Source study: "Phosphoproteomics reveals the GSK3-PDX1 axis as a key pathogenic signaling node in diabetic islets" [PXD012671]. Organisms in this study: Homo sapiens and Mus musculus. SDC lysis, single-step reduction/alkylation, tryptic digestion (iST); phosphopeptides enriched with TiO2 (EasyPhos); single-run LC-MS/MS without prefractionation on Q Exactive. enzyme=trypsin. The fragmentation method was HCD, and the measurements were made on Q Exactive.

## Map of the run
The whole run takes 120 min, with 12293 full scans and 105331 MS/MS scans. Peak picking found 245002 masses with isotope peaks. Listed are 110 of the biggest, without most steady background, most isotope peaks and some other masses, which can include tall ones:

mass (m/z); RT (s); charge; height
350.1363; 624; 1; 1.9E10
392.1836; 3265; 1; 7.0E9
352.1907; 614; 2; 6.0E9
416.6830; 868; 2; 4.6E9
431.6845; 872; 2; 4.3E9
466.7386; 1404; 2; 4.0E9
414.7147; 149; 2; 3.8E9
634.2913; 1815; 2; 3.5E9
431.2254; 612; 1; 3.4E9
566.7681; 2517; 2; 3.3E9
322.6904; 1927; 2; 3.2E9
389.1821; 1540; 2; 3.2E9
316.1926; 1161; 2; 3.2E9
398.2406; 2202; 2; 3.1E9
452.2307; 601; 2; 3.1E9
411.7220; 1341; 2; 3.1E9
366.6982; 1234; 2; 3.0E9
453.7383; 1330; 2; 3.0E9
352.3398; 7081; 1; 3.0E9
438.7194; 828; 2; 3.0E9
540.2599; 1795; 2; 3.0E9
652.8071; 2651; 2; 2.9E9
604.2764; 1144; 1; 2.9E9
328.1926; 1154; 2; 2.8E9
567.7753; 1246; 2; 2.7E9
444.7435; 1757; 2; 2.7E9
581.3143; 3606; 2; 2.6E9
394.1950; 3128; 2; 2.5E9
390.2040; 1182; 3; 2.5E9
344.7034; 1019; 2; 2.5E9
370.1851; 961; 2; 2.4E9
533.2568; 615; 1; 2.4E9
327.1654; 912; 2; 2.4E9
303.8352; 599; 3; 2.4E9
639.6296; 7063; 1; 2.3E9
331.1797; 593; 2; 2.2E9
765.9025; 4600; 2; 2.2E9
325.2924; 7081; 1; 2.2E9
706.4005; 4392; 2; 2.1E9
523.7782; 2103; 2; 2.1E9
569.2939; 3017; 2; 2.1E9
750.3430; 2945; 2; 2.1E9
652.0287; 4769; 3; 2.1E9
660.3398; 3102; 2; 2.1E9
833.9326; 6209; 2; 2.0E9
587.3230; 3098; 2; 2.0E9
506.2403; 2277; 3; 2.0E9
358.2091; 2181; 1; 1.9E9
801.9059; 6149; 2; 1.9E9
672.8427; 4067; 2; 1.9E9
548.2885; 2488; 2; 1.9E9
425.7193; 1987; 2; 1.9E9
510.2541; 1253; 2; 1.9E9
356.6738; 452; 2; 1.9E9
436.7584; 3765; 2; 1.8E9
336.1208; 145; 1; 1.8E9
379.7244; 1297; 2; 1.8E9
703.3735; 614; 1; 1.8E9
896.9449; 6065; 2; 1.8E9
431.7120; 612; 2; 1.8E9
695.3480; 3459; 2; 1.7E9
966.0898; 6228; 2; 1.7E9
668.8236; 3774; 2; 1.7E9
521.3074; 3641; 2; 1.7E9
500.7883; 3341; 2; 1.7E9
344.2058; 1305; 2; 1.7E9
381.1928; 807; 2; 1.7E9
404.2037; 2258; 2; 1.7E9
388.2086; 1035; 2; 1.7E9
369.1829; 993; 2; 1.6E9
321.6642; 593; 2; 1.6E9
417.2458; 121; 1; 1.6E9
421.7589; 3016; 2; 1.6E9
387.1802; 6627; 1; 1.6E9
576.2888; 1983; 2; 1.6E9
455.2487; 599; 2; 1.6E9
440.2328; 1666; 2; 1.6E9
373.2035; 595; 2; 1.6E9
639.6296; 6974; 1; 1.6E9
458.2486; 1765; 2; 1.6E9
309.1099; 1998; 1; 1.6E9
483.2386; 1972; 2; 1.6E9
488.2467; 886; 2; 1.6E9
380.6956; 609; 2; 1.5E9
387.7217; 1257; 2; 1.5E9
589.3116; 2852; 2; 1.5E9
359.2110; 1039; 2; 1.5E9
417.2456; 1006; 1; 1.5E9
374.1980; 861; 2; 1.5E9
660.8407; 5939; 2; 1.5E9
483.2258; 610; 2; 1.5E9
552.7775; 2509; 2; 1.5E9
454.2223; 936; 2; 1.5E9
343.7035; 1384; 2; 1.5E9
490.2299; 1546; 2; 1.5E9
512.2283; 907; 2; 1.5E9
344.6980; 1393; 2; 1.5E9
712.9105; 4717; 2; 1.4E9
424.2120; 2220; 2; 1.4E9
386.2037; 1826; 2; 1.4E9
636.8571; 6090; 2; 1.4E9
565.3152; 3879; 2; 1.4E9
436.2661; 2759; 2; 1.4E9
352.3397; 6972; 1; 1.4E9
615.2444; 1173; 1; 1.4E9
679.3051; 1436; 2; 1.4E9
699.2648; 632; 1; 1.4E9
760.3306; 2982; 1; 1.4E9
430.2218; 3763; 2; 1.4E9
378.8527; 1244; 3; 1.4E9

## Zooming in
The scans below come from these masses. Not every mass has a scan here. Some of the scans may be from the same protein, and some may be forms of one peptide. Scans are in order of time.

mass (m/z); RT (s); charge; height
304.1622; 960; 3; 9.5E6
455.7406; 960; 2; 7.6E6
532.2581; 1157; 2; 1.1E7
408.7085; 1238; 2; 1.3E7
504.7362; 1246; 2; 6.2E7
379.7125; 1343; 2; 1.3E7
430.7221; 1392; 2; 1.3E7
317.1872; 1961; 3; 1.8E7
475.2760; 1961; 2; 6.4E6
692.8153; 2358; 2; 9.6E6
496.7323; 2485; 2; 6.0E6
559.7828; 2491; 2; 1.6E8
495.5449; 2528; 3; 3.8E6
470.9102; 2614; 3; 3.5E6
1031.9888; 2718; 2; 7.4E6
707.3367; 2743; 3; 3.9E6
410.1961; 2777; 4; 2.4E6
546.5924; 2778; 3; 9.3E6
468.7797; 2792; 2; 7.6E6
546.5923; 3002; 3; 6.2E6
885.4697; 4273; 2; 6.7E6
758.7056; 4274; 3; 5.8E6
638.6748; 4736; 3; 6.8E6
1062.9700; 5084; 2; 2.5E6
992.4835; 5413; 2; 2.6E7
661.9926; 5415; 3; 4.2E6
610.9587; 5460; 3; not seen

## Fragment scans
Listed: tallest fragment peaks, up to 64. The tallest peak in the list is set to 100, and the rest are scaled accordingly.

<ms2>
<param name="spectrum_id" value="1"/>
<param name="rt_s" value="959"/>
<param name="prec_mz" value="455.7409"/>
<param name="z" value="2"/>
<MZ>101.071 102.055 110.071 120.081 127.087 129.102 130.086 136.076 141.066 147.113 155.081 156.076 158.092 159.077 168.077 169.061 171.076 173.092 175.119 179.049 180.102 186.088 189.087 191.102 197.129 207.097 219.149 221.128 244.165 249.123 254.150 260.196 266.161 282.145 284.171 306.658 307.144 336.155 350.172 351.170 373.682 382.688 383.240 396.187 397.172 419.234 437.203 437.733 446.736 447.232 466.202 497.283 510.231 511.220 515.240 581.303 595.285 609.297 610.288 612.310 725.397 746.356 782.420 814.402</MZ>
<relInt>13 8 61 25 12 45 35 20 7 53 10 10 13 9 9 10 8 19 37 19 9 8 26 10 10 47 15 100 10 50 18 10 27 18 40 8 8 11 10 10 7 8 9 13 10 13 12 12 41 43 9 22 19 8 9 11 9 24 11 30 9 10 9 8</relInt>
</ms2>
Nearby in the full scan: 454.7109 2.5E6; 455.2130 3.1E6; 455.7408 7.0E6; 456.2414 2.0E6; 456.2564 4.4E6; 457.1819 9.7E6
Proposed peptide: QGLDNVHK
Certainty: secure
Lower-ranked matches: -
From: Kinesin light chain 1 (KLC1, Q07866)
Labelled peaks:
  101.071 a1
  110.071 imm(H)
  129.102 y1-18
  130.086 y1-17
  147.113 y1
  158.092 a2
  168.077 b2-18
  169.061 b2-17
  186.088 b2
  266.161 y2-18
  282.145 b3-17
  284.171 y2
  306.658 y5^2
  373.682 b7-18^2
  382.688 b7^2
  383.240 y3
  396.187 b4-18
  397.172 b4-17
  446.736 prec-18^2
  447.232 prec-17^2
  466.202 internal DNVH
  497.283 y4
  510.231 b5-18
  511.220 b5-17
  595.285 y5-17
  609.297 b6-18
  610.288 b6-17
  612.310 y5
  725.397 y6
  746.356 b7-18
  782.420 y7

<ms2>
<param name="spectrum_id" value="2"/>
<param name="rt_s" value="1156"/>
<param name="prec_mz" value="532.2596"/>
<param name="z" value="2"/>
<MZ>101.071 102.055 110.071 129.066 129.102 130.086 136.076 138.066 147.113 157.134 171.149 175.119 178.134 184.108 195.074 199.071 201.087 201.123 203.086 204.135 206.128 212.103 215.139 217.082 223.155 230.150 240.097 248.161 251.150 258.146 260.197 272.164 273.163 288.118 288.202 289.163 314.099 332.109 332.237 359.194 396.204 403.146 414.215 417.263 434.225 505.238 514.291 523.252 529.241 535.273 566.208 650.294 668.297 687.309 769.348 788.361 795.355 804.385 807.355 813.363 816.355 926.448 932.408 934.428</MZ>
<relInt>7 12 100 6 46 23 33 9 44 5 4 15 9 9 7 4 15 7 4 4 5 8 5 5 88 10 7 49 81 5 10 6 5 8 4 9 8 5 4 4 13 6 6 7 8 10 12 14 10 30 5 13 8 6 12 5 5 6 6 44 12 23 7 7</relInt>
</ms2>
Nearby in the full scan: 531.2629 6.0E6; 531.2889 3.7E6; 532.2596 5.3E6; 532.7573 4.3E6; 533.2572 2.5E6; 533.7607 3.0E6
Proposed peptide: HLYDTGETK
Certainty: probable
Lower-ranked matches: -
From: [F-actin]-monooxygenase MICAL3 (MICAL3, Q7RTP6)
Labelled peaks:
  102.055 imm(E)
  110.071 imm(H)
  129.102 y1-18
  130.086 y1-17
  136.076 imm(Y)
  147.113 y1
  199.071 internal DT-18
  217.082 internal DT
  223.155 a2
  230.150 y2-18
  248.161 y2
  251.150 b2
  288.118 internal TGE
  359.194 y3-18
  396.204 b3-18
  403.146 internal DTGE
  414.215 b3
  434.225 y4
  523.252 prec-18^2
  529.241 b4
  535.273 y5
  650.294 y6
  687.309 b6
  788.361 a7
  795.355 y7-18
  813.363 y7
  816.355 b7
  926.448 y8

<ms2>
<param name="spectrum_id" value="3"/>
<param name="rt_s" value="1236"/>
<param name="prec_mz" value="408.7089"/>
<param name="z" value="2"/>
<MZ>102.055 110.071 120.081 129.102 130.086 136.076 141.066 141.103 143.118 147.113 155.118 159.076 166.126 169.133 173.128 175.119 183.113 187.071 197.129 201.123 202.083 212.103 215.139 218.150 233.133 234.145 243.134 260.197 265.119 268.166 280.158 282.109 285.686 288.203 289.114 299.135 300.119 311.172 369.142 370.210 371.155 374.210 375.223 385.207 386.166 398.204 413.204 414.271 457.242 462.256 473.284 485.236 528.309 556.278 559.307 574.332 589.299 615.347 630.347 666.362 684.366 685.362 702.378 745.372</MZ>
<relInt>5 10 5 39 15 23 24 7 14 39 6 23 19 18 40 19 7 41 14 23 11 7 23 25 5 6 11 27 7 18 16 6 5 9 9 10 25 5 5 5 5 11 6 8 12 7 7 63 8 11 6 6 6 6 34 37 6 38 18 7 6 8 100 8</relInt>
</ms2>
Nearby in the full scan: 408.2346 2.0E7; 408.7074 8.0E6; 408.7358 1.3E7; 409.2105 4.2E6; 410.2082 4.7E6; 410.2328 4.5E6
Proposed peptide: ADAPSDLK
Certainty: secure
Lower-ranked matches: -
From: [F-actin]-monooxygenase MICAL3 (MICAL3, Q7RTP6)
Labelled peaks:
  129.102 y1-18
  130.086 y1-17
  147.113 y1
  159.076 a2
  187.071 b2
  260.197 y2
  280.158 y5^2
  282.109 internal PSD-18
  300.119 internal PSD
  371.155 internal DAPS
  375.223 y3
  413.204 internal PSDL
  462.256 y4
  559.307 y5
  630.347 y6
  745.372 y7

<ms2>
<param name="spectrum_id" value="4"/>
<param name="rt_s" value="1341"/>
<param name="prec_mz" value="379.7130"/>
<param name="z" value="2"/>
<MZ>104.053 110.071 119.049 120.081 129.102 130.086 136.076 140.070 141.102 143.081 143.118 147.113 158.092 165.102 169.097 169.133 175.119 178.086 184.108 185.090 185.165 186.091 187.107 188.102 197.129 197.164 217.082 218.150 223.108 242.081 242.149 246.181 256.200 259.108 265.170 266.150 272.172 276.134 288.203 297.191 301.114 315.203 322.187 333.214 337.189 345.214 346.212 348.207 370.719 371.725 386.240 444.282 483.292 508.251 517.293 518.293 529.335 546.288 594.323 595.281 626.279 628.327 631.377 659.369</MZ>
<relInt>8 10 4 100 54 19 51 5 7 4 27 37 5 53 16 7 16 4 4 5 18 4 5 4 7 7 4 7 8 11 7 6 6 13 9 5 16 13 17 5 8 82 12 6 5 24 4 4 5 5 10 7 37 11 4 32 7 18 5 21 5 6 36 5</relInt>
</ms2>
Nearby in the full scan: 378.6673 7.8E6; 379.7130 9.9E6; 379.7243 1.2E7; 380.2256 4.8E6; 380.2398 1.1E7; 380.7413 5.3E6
Proposed peptide: FQPAPAK
Certainty: secure
Lower-ranked matches: -
From: [F-actin]-monooxygenase MICAL3 (MICAL3, Q7RTP6)
Labelled peaks:
  120.081 imm(F)
  129.102 y1-18
  130.086 y1-17
  147.113 y1
  218.150 y2
  242.149 y5^2
  259.108 b2-17
  266.150 internal PAP
  276.134 b2
  297.191 y3-18
  315.203 y3
  337.189 internal PAPA
  386.240 y4
  483.292 y5
  594.323 y6-17
  595.281 b6-17

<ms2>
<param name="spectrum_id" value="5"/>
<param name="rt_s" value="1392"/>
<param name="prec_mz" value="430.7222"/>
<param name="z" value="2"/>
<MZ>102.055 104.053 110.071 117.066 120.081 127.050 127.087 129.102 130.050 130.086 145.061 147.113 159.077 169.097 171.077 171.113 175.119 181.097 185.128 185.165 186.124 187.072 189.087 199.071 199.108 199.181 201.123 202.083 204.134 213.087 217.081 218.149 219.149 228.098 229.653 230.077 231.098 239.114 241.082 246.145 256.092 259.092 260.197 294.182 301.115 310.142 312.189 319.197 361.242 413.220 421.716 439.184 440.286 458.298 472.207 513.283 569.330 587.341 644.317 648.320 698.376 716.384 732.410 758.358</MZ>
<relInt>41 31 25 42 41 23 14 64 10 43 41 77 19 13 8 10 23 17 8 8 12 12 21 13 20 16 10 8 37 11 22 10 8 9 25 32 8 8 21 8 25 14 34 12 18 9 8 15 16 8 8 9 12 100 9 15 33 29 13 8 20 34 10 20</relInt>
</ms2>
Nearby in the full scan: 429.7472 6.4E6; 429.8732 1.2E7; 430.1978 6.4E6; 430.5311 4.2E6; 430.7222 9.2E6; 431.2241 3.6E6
Proposed peptide: GSEEPTLK
Certainty: secure
Lower-ranked matches: -
From: [F-actin]-monooxygenase MICAL3 (MICAL3, Q7RTP6)
Labelled peaks:
  102.055 imm(E)
  117.066 a2
  127.050 b2-18
  129.102 y1-18
  130.086 y1-17
  145.061 b2
  147.113 y1
  171.113 internal PT-28
  181.097 internal PT-18
  189.087 internal SE-28
  199.071 internal SE-18
  199.108 internal PT
  217.081 internal SE
  229.653 y4^2
  231.098 internal EE-28
  241.082 internal EE-18
  256.092 b3-18
  259.092 internal EE
  260.197 y2
  361.242 y3
  421.716 prec-18^2
  440.286 y4-18
  458.298 y4
  569.330 y5-18
  587.341 y5
  698.376 y6-18
  716.384 y6

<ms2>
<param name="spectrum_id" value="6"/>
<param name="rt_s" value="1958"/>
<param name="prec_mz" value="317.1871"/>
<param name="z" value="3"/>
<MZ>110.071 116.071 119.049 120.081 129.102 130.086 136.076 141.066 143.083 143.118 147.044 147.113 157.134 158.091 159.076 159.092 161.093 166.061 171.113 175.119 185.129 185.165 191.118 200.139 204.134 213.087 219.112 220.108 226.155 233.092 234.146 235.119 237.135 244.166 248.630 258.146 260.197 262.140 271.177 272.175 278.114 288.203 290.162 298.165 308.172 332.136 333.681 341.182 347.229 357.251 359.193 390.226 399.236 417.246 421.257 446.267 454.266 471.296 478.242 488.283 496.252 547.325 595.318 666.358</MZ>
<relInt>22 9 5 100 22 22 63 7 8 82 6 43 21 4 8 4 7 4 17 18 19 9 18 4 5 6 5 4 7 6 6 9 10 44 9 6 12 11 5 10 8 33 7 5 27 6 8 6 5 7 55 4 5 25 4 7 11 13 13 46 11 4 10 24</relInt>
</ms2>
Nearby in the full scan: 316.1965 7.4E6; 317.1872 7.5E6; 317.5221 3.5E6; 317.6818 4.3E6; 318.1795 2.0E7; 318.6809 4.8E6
Proposed peptide: AVLAVHPDK
Certainty: secure
Lower-ranked matches: -
From: Cyclin-G-associated kinase (GAK, O14976)
Labelled peaks:
  110.071 imm(H)
  129.102 y1-18
  130.086 y1-17
  143.118 a2
  147.113 y1
  171.113 b2
  248.630 y4^2
  262.140 y2
  298.165 y5^2
  308.172 internal AVH
  333.681 y6^2
  341.182 y3-18
  359.193 y3
  390.226 y7^2
  421.257 internal LAVH
  478.242 y4-18
  496.252 y4
  595.318 y5
  666.358 y6

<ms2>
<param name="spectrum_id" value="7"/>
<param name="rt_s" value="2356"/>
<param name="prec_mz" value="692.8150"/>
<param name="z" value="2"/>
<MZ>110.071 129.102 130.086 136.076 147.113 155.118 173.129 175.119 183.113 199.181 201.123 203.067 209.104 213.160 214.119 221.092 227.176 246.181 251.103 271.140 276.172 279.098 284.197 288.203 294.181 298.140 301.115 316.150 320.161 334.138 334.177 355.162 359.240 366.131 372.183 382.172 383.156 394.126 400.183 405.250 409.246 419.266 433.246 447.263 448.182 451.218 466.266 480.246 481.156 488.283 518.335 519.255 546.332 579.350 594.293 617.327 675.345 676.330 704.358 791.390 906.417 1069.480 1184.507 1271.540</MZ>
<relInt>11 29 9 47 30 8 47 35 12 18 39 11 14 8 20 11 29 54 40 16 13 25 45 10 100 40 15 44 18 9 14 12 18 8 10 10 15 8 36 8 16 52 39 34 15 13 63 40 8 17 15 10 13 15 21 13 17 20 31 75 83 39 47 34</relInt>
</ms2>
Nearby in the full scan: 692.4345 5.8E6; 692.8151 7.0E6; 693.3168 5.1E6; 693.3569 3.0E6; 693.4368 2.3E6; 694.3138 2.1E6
Proposed peptide: LSDYDSSEEAIR
Certainty: secure
Lower-ranked matches: -
From: Superkiller complex protein 3 (SKIC3, Q6PGP7)
Labelled peaks:
  136.076 imm(Y)
  173.129 a2
  175.119 y1
  183.113 b2-18
  201.123 b2
  288.203 y2
  298.140 b3-18
  316.150 b3
  359.240 y3
  366.131 internal SDY
  394.126 internal DYD
  481.156 internal SDYD
  488.283 y4
  617.327 y5
  704.358 y6
  791.390 y7
  906.417 y8
  1069.480 y9
  1184.507 y10
  1271.540 y11

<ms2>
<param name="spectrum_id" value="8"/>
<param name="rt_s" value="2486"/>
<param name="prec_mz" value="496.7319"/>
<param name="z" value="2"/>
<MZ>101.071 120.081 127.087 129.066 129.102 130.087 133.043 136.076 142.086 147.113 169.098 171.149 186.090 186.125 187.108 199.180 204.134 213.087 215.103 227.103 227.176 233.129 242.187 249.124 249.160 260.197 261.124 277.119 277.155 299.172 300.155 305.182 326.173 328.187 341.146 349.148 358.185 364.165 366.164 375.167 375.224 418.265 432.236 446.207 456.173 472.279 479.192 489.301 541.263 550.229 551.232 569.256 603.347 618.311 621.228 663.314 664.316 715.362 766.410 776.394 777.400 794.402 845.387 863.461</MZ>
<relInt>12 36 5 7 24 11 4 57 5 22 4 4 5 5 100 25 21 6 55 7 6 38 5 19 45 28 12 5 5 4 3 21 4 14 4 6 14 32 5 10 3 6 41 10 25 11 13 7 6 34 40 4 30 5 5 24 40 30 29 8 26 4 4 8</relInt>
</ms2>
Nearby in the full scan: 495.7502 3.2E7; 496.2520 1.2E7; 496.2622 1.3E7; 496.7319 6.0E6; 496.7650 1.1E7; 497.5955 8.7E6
Proposed peptide: FEDEPDLK
Certainty: probable
Lower-ranked matches: -
From: Sorting nexin-7 (SNX7, Q9UNH6)
Labelled peaks:
  120.081 imm(F)
  129.102 y1-18
  130.087 y1-17
  147.113 y1
  242.187 y2-18
  249.124 a2
  260.197 y2
  277.119 b2
  375.224 y3
  472.279 y4
  845.387 y7
Looks chimeric with: DVIIADC(+57.02)GK, 2+, precursor 495.75. Ions: y2 204.134, b2 215.103, b3 328.187, y3 364.165, y4 479.192, y5 550.229, y6 663.314, y7 776.394

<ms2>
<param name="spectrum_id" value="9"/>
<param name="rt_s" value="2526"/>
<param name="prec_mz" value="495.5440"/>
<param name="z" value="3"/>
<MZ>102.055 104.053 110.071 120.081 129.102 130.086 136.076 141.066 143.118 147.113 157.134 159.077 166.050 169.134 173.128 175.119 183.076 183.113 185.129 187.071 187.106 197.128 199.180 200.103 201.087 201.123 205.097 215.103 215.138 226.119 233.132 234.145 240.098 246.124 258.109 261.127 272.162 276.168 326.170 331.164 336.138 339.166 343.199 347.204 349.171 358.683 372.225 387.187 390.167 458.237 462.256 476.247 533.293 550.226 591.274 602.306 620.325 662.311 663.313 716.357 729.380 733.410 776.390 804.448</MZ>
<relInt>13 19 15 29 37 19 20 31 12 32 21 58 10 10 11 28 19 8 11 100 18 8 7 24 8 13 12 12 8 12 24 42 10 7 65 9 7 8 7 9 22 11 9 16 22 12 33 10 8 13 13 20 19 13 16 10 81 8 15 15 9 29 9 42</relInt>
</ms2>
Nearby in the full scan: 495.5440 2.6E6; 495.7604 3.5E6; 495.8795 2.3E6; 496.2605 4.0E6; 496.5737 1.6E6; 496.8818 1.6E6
Proposed peptide: no confident match
Several fragments fit a peptide of similar m/z: GEALSALDSK, 2+, precursor 495.76. Ions: y1 147.113, b2 187.071, y2 234.145, b3 258.109, y3 349.171, y4 462.256, y5 533.293, y6 620.325, y7 733.410, y8 804.448

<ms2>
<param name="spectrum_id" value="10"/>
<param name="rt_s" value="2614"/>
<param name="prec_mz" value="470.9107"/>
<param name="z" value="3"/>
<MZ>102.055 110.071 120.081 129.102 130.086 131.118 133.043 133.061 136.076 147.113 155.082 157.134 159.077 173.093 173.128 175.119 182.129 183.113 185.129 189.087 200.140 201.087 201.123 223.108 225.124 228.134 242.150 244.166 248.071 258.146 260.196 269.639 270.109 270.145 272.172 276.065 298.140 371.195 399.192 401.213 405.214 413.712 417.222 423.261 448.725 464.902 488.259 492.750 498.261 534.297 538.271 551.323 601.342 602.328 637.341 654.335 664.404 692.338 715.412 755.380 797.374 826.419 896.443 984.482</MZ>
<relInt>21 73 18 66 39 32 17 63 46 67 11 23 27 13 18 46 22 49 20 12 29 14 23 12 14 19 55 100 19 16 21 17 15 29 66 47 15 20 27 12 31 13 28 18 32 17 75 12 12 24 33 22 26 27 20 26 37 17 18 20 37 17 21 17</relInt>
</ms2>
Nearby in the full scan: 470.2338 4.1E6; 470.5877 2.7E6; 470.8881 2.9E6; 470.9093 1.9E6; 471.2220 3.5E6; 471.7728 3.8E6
Proposed peptide: QVSTVVC(+57.02)VHEPR
Certainty: secure
Lower-ranked matches: -
From: N-acetylglucosamine-1-phosphodiester alpha-N-acetylglucosaminidase (NAGPA, Q9UK23)
Labelled peaks:
  102.055 imm(E)
  110.071 imm(H)
  133.043 imm(C(cam))
  175.119 y1
  200.140 a2
  228.134 b2
  269.639 y4^2
  272.172 y2
  298.140 b3-17
  399.192 y6^2
  401.213 y3
  448.725 y7^2
  464.902 prec-18^3
  498.261 y8^2
  538.271 y4
  637.341 y5
  797.374 y6
  896.443 y7
Looks chimeric with: LQALSAATAEHAAR, 3+, precursor 470.59. Ions: b2 242.150, y6 654.335, y7 755.380, y8 826.419, y10 984.482

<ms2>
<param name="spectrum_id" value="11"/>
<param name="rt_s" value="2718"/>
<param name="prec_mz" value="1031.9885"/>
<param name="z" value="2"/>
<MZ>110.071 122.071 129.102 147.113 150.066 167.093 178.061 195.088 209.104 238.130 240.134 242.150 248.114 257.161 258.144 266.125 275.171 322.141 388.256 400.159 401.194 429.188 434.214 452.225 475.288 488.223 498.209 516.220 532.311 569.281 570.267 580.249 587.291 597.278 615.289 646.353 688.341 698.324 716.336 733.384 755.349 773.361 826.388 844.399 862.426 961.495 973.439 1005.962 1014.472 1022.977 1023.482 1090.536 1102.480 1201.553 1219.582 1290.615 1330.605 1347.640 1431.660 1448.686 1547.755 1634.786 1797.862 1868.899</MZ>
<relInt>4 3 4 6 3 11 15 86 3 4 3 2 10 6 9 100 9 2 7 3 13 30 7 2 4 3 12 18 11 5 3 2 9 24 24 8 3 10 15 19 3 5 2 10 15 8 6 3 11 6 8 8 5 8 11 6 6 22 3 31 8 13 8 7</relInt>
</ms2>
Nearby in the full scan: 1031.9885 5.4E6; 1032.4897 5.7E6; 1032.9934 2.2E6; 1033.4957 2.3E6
Proposed peptide: GHAYSVTGAEEVESNGSLQK
Certainty: secure
Lower-ranked matches: -
From: Calpain-2 catalytic subunit (CAPN2, P17655)
Labelled peaks:
  110.071 imm(H)
  129.102 y1-18
  147.113 y1
  167.093 a2
  195.088 b2
  209.104 internal HA
  238.130 a3
  242.150 internal LQ
  248.114 b3-18
  257.161 y2-18
  258.144 y2-17
  266.125 b3
  275.171 y2
  322.141 internal AYS
  388.256 y3
  401.194 a4
  429.188 b4
  475.288 y4
  488.223 a5
  498.209 b5-18
  516.220 b5
  532.311 y5
  587.291 a6
  597.278 b6-18
  615.289 b6
  646.353 y6
  688.341 a7
  698.324 b7-18
  716.336 b7
  733.384 y7
  755.349 b8-18
  773.361 b8
  826.388 b9-18
  844.399 b9
  862.426 y8
  961.495 y9
  973.439 b10
  1022.977 prec-18^2
  1023.482 prec-17^2
  1090.536 y10
  1102.480 b11
  1201.553 b12
  1219.582 y11
  1290.615 y12
  1347.640 y13
  1431.660 y14-17
  1448.686 y14
  1547.755 y15
  1634.786 y16
  1797.862 y17
  1868.899 y18

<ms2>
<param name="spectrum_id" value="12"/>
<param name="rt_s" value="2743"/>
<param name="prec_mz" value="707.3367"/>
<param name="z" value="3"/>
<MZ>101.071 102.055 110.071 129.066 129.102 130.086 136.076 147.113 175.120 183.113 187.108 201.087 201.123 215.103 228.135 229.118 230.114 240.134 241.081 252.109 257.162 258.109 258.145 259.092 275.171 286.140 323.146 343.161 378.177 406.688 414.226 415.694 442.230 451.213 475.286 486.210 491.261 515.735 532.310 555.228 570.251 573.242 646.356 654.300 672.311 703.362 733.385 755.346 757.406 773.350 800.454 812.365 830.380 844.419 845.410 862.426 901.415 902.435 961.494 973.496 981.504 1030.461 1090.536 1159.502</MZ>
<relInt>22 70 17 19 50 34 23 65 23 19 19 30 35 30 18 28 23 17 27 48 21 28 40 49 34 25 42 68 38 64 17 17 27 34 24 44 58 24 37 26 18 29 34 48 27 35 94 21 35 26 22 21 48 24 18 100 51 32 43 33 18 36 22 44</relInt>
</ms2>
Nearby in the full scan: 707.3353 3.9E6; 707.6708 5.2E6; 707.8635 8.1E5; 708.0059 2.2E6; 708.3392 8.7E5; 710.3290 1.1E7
Against scan 11, the neutral mass is about 57.03 Da heavier. Recurring here: scan 11's y2, y4, y5, y6, y7, y8, y9 and y10. Moved by the same mass: that scan's b2 to 252.109, b3 to 323.146, b4 to 486.210, b5 to 573.242, b6 to 672.311.
Proposed peptide: (+57.02)-GHAYSVTGAEEVESNGSLQK
Certainty: favoured
Lower-ranked matches: -
From: Calpain-2 catalytic subunit (CAPN2, P17655), if the peptide is right
Labelled peaks:
  101.071 imm(Q)
  102.055 imm(E)
  110.071 imm(H)
  129.066 internal GA
  129.102 y1-18
  130.086 y1-17
  136.076 imm(Y)
  147.113 y1
  183.113 internal VT-18
  187.108 internal SV
  201.087 internal AE
  201.123 internal VT
  229.118 internal EV
  230.114 internal TGA
  241.081 internal EE-18
  252.109 b2
  257.162 y2-18
  258.109 internal GAE
  258.145 y2-17
  259.092 internal EE
  275.171 y2
  323.146 b3
  378.177 b7-18^2
  406.688 b8-18^2
  415.694 b8^2
  451.213 b9^2
  475.286 y4
  486.210 b4
  515.735 b10^2
  532.310 y5
  555.228 b5-18
  573.242 b5
  646.356 y6
  654.300 b6-18
  672.311 b6
  733.385 y7
  755.346 b7-18
  812.365 b8-18
  830.380 b8
  844.419 y8-18
  862.426 y8
  901.415 b9
  961.494 y9
  1030.461 b10
  1090.536 y10
  1159.502 b11

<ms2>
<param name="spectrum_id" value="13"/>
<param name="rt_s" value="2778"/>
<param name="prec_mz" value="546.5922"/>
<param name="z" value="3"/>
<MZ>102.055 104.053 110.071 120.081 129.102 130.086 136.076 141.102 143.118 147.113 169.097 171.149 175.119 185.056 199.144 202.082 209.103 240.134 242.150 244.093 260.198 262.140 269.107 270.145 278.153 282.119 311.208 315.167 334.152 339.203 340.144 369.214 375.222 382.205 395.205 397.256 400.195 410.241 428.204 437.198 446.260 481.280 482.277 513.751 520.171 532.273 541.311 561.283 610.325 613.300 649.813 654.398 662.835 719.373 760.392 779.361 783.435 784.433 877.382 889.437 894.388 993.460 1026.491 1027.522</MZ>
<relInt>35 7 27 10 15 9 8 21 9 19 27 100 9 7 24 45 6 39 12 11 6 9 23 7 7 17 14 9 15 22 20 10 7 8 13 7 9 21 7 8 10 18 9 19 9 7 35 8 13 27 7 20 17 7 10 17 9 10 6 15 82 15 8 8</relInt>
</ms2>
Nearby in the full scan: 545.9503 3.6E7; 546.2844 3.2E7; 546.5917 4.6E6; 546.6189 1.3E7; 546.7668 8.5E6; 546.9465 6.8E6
Proposed peptide: MHAPPINM(+15.99)ESVHMK
Certainty: probable
Lower-ranked matches: -
From: Coatomer subunit delta (ARCN1, P48444)
Labelled peaks:
  102.055 imm(E)
  104.053 imm(M)
  110.071 imm(H)
  129.102 y1-18
  130.086 y1-17
  147.113 y1
  269.107 b2
  278.153 y2
  315.167 b6-18^2
  340.144 b3
  437.198 b4
  649.813 y11^2
  877.382 y7
Looks chimeric with: VVDSMDALDK, 2+, precursor 546.77. Ions: b2 199.144, y2 262.140, y3 375.222, y4 446.260, y7 779.361, y8 894.388, y9 993.460

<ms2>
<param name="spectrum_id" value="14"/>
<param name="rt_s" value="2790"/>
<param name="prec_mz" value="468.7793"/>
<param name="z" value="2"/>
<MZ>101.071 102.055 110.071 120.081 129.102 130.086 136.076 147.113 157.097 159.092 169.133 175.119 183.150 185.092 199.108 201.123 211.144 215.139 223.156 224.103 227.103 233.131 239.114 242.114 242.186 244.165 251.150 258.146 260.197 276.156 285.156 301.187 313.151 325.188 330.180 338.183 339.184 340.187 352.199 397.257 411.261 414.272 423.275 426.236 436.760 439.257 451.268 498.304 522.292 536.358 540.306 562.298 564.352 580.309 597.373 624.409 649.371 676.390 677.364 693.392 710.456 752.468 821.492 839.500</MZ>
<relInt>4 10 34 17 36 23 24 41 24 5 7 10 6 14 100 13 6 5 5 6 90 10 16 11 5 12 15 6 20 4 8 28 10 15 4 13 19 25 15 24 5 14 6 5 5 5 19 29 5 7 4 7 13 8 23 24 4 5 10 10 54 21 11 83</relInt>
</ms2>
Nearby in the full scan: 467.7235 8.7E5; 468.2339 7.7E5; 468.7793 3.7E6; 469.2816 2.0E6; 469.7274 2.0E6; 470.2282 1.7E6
Proposed peptide: PELVTHLK
Certainty: secure
Lower-ranked matches: -
From: Rho GTPase-activating protein 1 (ARHGAP1, Q07960)
Labelled peaks:
  102.055 imm(E)
  110.071 imm(H)
  129.102 y1-18
  130.086 y1-17
  147.113 y1
  199.108 a2
  201.123 internal VT
  223.156 internal HL-28
  227.103 b2
  239.114 internal TH
  242.186 y2-18
  251.150 internal HL
  260.197 y2
  330.180 b6-18^2
  338.183 internal VTH
  339.184 b6^2
  340.187 b3
  352.199 internal THL
  397.257 y3
  411.261 a4
  439.257 b4
  451.268 internal LVTH
  498.304 y4
  522.292 b5-18
  540.306 b5
  597.373 y5
  649.371 a6
  677.364 b6
  710.456 y6
  821.492 y7-18
  839.500 y7

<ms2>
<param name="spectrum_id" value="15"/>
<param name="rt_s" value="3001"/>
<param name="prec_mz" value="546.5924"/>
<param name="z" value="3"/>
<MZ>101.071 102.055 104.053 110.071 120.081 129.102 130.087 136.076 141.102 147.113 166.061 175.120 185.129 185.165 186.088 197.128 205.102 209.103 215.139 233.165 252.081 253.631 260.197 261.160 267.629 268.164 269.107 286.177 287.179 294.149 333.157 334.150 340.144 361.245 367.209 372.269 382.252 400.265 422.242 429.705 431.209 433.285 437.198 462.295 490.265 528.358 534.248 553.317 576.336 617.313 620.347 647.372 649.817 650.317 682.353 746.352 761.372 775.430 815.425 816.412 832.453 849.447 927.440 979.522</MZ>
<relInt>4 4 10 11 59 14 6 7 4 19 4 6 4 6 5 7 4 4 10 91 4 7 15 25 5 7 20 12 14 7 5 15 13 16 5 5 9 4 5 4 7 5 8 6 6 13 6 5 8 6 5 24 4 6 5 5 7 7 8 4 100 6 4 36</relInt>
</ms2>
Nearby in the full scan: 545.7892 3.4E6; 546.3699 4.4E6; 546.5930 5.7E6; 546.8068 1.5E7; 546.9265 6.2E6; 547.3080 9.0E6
The same precursor as scan 13, but 4 min later. A modification may sit on another residue here, which would move the fragments between the two sites. The peaks in common include scan 13's b2, b3, b4, y1 and y11^2.
Proposed peptide: MHAPPINMESVHM(+15.99)K
Certainty: secure
Lower-ranked matches: -
From: Coatomer subunit delta (ARCN1, P48444)
Labelled peaks:
  102.055 imm(E)
  104.053 imm(M)
  110.071 imm(H)
  129.102 y1-18
  130.087 y1-17
  147.113 y1
  267.629 b5^2
  269.107 b2
  294.149 y2
  340.144 b3
  367.209 y3-64
  431.209 y3
  437.198 b4
  534.248 b5
  617.313 y5
  649.817 y11^2
  650.317 y11^2 13C
  682.353 y6-64
  746.352 y6
  761.372 b7
  927.440 y8-64
Looks chimeric with: IFGQANTTLK, 2+, precursor 546.81. Ions: y2 260.197, b2 261.160, y3 361.245, y4 462.295, y5 576.336, y6 647.372, y7 775.430, y8 832.453, y9 979.522

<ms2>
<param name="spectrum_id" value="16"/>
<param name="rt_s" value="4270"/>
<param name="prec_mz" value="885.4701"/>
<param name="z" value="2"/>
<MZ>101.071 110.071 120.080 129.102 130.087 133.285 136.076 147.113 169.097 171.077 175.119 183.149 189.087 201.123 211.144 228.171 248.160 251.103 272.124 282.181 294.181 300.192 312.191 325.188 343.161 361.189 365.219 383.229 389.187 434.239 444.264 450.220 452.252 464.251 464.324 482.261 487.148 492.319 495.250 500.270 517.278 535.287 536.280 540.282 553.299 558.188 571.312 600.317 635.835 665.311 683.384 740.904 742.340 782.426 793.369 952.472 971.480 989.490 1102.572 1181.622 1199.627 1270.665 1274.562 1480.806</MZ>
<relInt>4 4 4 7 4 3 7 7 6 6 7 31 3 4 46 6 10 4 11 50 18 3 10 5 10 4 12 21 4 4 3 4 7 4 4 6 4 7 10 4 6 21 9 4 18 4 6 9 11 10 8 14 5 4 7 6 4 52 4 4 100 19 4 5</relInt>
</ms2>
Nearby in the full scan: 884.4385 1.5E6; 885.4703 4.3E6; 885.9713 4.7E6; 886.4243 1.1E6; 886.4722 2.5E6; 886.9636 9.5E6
Proposed peptide: TSTPLAPLPVQSQSDTK
Certainty: secure
Lower-ranked matches: -
From: [F-actin]-monooxygenase MICAL3 (MICAL3, Q7RTP6)
Labelled peaks:
  101.071 imm(Q)
  129.102 y1-18
  130.087 y1-17
  147.113 y1
  169.097 internal AP
  171.077 b2-18
  183.149 internal PL-28
  189.087 b2
  211.144 internal PL
  248.160 y2
  272.124 b3-18
  282.181 internal PLA
  294.181 internal TPL-18
  312.191 internal TPL
  325.188 internal PVQ
  383.229 internal TPLA
  450.220 y4
  482.261 b5-18
  492.319 internal PLAPL
  495.250 y9^2
  500.270 b5
  540.282 internal PVQSQ
  553.299 b6-18
  571.312 b6
  600.317 y11^2
  635.835 y12^2
  665.311 y6
  740.904 y14^2
  782.426 y15-18^2
  793.369 y7
  971.480 y9-18
  989.490 y9
  1102.572 y10
  1181.622 y11-18
  1199.627 y11
  1270.665 y12
  1480.806 y14

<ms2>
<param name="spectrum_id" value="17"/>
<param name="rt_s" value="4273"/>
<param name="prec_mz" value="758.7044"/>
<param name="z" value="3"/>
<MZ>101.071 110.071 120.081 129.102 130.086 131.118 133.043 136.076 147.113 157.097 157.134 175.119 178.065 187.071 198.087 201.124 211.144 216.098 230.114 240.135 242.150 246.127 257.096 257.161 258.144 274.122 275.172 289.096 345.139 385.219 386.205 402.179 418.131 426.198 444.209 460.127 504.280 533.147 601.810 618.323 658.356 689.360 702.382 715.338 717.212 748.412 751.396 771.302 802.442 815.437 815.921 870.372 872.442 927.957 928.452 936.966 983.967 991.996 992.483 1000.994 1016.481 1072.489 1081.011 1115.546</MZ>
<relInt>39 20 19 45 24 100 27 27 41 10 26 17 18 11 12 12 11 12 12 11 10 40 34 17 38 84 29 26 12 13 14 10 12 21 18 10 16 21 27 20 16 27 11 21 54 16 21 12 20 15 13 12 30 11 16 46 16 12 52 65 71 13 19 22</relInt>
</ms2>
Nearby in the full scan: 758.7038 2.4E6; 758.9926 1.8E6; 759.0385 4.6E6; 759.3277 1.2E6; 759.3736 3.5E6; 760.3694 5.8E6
Proposed peptide: LC(+57.02)QENQWLRDELANTQQK
Certainty: secure
Lower-ranked matches: -
From: Kinesin light chain 1 (KLC1, Q07866)
Labelled peaks:
  101.071 imm(Q)
  129.102 y1-18
  130.086 y1-17
  133.043 imm(C(cam))
  147.113 y1
  198.087 internal NT-18
  216.098 internal NT
  230.114 internal TQ
  246.127 a2
  257.161 y2-18
  258.144 y2-17
  274.122 b2
  275.172 y2
  289.096 internal C(+57.02)Q
  385.219 y3-18
  386.205 y3-17
  402.179 b3
  504.280 y4
  601.810 y10^2
  618.323 y5
  658.356 y11^2
  689.360 y6
  751.396 y12^2
  802.442 y7
  872.442 y14^2
  927.957 y15-18^2
  928.452 y15-17^2
  936.966 y15^2
  991.996 y16-18^2
  992.483 y16-17^2
  1000.994 y16^2
  1072.489 b8
  1081.011 y17^2

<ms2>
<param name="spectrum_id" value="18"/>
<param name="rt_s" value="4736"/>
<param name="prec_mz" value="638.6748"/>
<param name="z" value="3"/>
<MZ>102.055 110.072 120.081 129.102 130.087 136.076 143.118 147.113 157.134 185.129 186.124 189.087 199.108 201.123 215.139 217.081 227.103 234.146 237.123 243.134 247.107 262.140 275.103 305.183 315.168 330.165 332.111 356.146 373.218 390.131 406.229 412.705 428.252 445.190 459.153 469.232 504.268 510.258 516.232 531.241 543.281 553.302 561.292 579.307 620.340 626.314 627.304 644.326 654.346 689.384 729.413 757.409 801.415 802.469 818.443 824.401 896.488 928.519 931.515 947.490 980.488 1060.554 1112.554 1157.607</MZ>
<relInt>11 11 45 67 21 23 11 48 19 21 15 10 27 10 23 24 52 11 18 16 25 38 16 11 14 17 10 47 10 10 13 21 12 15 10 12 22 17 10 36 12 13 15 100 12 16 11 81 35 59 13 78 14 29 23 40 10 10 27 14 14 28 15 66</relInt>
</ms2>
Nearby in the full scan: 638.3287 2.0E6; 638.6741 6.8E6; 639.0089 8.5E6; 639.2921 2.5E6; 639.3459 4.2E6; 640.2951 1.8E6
Proposed peptide: KADTDLLPEEIGKLEDK
Certainty: secure
Lower-ranked matches: -
From: Sorting nexin-7 (SNX7, Q9UNH6)
Labelled peaks:
  102.055 imm(E)
  129.102 y1-18
  130.087 y1-17
  147.113 y1
  186.124 internal GK
  189.087 internal DT-28
  199.108 internal PE-28
  215.139 internal EI-28
  217.081 internal DT
  227.103 internal PE
  243.134 internal EI
  262.140 y2
  315.168 b3
  330.165 internal TDL
  332.111 internal DTD
  356.146 internal PEE
  428.252 internal EIGK
  445.190 internal DTDL
  469.232 internal LPEE
  504.268 y4
  531.241 b5
  579.307 y10^2
  626.314 b6-18
  627.304 b6-17
  644.326 b6
  654.346 internal PEEIGK
  689.384 y6
  729.413 a7
  757.409 b7
  802.469 y7
  931.515 y8
  1060.554 y9
  1112.554 b10
  1157.607 y10

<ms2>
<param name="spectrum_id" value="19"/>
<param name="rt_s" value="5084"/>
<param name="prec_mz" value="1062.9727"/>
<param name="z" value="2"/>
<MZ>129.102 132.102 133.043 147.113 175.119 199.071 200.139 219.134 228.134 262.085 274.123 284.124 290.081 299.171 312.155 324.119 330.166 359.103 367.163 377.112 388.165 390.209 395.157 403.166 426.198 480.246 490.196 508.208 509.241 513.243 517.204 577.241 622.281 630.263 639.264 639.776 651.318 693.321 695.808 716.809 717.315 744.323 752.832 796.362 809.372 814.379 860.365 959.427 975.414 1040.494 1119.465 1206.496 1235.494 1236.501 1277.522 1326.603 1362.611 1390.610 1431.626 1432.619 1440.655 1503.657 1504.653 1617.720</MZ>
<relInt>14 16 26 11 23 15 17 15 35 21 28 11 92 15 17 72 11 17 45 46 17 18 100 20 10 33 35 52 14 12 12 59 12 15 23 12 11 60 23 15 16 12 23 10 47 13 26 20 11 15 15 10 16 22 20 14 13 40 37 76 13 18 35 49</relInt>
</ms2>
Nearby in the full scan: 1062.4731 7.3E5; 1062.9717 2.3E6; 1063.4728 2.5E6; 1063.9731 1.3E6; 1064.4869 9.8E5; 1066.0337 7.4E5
Proposed peptide: no peptide assigned

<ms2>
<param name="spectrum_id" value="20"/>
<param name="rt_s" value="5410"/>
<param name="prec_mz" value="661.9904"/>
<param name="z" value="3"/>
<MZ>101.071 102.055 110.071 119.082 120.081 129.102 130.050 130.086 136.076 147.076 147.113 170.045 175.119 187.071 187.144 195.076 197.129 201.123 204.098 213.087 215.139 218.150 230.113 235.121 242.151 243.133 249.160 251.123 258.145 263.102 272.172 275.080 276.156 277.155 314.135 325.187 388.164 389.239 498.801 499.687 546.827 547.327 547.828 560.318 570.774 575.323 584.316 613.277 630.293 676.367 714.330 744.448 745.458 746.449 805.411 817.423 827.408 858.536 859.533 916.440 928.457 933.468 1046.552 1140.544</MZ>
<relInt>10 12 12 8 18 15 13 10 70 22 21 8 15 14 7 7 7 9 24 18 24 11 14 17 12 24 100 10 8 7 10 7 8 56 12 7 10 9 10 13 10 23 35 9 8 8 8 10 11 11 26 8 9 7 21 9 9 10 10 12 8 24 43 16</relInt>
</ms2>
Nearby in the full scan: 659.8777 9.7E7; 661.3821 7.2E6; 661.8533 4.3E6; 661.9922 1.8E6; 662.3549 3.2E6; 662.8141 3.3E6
Proposed peptide: LEIC(+57.02)NLTPDTLTSDTYK
Certainty: secure
Lower-ranked matches: -
From: Calpain-2 catalytic subunit (CAPN2, P17655)
Labelled peaks:
  102.055 imm(E)
  129.102 y1-18
  130.086 y1-17
  136.076 imm(Y)
  147.076 y2-17^2
  147.113 y1
  215.139 a2
  243.133 b2
  314.135 internal TPD
  388.164 internal IC(+57.02)N
  570.774 y10^2
  613.277 y5
  630.293 b5
  714.330 y6
  827.408 y7
  928.457 y8
  1140.544 y10
Looks chimeric with: YLLQETWLEK, 2+, precursor 661.85. Ions: y2 276.156, b2 277.155, y3 389.239, y5 676.367, y6 805.411, y7 933.468, y8 1046.552

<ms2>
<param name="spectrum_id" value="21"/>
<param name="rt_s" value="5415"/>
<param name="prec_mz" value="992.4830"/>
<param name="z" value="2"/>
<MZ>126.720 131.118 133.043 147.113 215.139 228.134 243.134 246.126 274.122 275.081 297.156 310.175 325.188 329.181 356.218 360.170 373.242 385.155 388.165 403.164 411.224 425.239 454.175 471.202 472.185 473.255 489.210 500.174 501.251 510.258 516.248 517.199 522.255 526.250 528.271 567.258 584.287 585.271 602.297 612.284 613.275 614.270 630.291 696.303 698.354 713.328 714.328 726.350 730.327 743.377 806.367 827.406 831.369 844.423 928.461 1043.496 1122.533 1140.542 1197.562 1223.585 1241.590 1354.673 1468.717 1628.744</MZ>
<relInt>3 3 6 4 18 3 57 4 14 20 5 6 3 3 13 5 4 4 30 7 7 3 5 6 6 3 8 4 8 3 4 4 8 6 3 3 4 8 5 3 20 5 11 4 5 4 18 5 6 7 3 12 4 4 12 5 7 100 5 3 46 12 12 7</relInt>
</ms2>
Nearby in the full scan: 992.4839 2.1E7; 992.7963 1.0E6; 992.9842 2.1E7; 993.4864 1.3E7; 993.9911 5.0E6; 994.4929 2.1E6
The same neutral mass as scan 20, at another charge and at about the same time. The peaks in common include that scan's b2, b5, y1, y6, y8 and y10.
Proposed peptide: LEIC(+57.02)NLTPDTLTSDTYK
Certainty: secure
Lower-ranked matches: -
From: Calpain-2 catalytic subunit (CAPN2, P17655)
Labelled peaks:
  133.043 imm(C(cam))
  147.113 y1
  215.139 a2
  228.134 internal NL
  243.134 b2
  246.126 internal IC(+57.02)-28
  274.122 internal IC(+57.02)
  275.081 internal C(+57.02)N
  310.175 y2
  329.181 internal NLT
  356.218 b3
  385.155 internal EIC(+57.02)-18
  388.165 internal IC(+57.02)N
  403.164 internal EIC(+57.02)
  411.224 y3
  489.210 internal C(+57.02)NLT
  501.251 internal IC(+57.02)NL
  516.248 b4
  526.250 y4
  602.297 a5
  612.284 b5-18
  630.291 b5
  714.328 y6
  726.350 b6-17
  743.377 b6
  806.367 y14-17^2
  844.423 b7
  928.461 y8
  1043.496 y9
  1122.533 y10-18
  1140.542 y10
  1223.585 y11-18
  1241.590 y11
  1354.673 y12
  1468.717 y13
  1628.744 y14

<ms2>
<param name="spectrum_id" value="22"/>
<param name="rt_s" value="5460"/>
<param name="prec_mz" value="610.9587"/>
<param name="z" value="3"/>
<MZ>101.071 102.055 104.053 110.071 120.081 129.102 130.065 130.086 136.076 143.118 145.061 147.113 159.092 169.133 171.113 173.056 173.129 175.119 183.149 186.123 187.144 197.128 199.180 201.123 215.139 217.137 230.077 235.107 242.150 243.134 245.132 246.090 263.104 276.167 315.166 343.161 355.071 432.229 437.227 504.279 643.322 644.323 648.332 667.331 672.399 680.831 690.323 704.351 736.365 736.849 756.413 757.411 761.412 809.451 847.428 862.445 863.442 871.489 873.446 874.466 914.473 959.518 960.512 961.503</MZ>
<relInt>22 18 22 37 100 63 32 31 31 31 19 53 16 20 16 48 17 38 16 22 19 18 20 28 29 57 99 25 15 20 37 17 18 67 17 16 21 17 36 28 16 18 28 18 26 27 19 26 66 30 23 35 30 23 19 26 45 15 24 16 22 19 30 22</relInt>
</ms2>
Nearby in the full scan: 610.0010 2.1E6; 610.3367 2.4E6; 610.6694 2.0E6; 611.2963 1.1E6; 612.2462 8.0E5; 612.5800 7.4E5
Proposed peptide: DGGLQNMELHGM(+15.99)IMLR
Certainty: uncertain
Lower-ranked matches: DGGLQNMELHGMIM(+15.99)LR (outside chance)
Positional isomers that this scan does not fully resolve.
From: Coatomer subunit delta (ARCN1, P48444)
Labelled peaks for the first candidate:
  101.071 imm(Q)
  102.055 imm(E)
  104.053 imm(M)
  110.071 imm(H)
  145.061 a2
  173.056 b2
  175.119 y1
  230.077 b3
  315.166 a4
  343.161 b4
  437.227 y7^2
  680.831 y11^2
  809.451 y7-64
  873.446 y7

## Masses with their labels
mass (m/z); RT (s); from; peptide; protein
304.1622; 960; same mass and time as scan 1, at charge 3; QGLDNVHK; KLC1
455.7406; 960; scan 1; QGLDNVHK; KLC1
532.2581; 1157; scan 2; HLYDTGETK; MICAL3
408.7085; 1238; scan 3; ADAPSDLK; MICAL3
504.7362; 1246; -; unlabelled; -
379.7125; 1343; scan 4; FQPAPAK; MICAL3
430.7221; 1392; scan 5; GSEEPTLK; MICAL3
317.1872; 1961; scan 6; AVLAVHPDK; GAK
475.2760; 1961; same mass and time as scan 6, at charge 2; AVLAVHPDK; GAK
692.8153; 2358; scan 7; LSDYDSSEEAIR; SKIC3
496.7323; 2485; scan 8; FEDEPDLK; SNX7
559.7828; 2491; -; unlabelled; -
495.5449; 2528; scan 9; unlabelled; -
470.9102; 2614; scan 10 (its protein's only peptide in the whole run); QVSTVVC(+57.02)VHEPR; NAGPA (rests on one peptide)
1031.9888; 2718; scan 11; GHAYSVTGAEEVESNGSLQK; CAPN2
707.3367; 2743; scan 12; (+57.02)-GHAYSVTGAEEVESNGSLQK (uncertain); CAPN2, if the peptide is right
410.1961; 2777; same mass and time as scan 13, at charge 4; MHAPPINM(+15.99)ESVHMK; ARCN1
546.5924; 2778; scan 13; MHAPPINM(+15.99)ESVHMK; ARCN1
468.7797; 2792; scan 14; PELVTHLK; ARHGAP1
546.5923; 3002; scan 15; MHAPPINMESVHM(+15.99)K; ARCN1
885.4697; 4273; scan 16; TSTPLAPLPVQSQSDTK; MICAL3
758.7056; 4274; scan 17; LC(+57.02)QENQWLRDELANTQQK; KLC1
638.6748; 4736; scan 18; KADTDLLPEEIGKLEDK; SNX7
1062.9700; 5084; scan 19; unlabelled; -
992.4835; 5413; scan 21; LEIC(+57.02)NLTPDTLTSDTYK; CAPN2
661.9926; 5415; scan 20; LEIC(+57.02)NLTPDTLTSDTYK; CAPN2
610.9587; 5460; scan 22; DGGLQNMELHGM(+15.99)IMLR (site uncertain); ARCN1

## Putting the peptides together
- Scans 1 and 17: 2 peptides of Kinesin light chain 1 (KLC1, Q07866). These scans cover residues 113-130 and 496-503 of its 573 residues.
- Scans 2, 3, 4, 5 and 16: 5 peptides of [F-actin]-monooxygenase MICAL3 (MICAL3, Q7RTP6). These scans cover residues 486-494, 1210-1217, 1282-1305 and 1657-1664 of its 2002 residues.
- Scans 8 and 18: 2 peptides of Sorting nexin-7 (SNX7, Q9UNH6). These scans cover residues 23-30 and 306-322 of its 387 residues.
- Scans 11, 20 and 21: 2 peptides of Calpain-2 catalytic subunit (CAPN2, P17655). These scans cover residues 261-280 and 338-354 of its 700 residues. Scan 12 may belong here too.
- Scans 13, 15 and 22: 2 peptides of Coatomer subunit delta (ARCN1, P48444). These scans cover residues 264-277 and 289-304 of its 511 residues.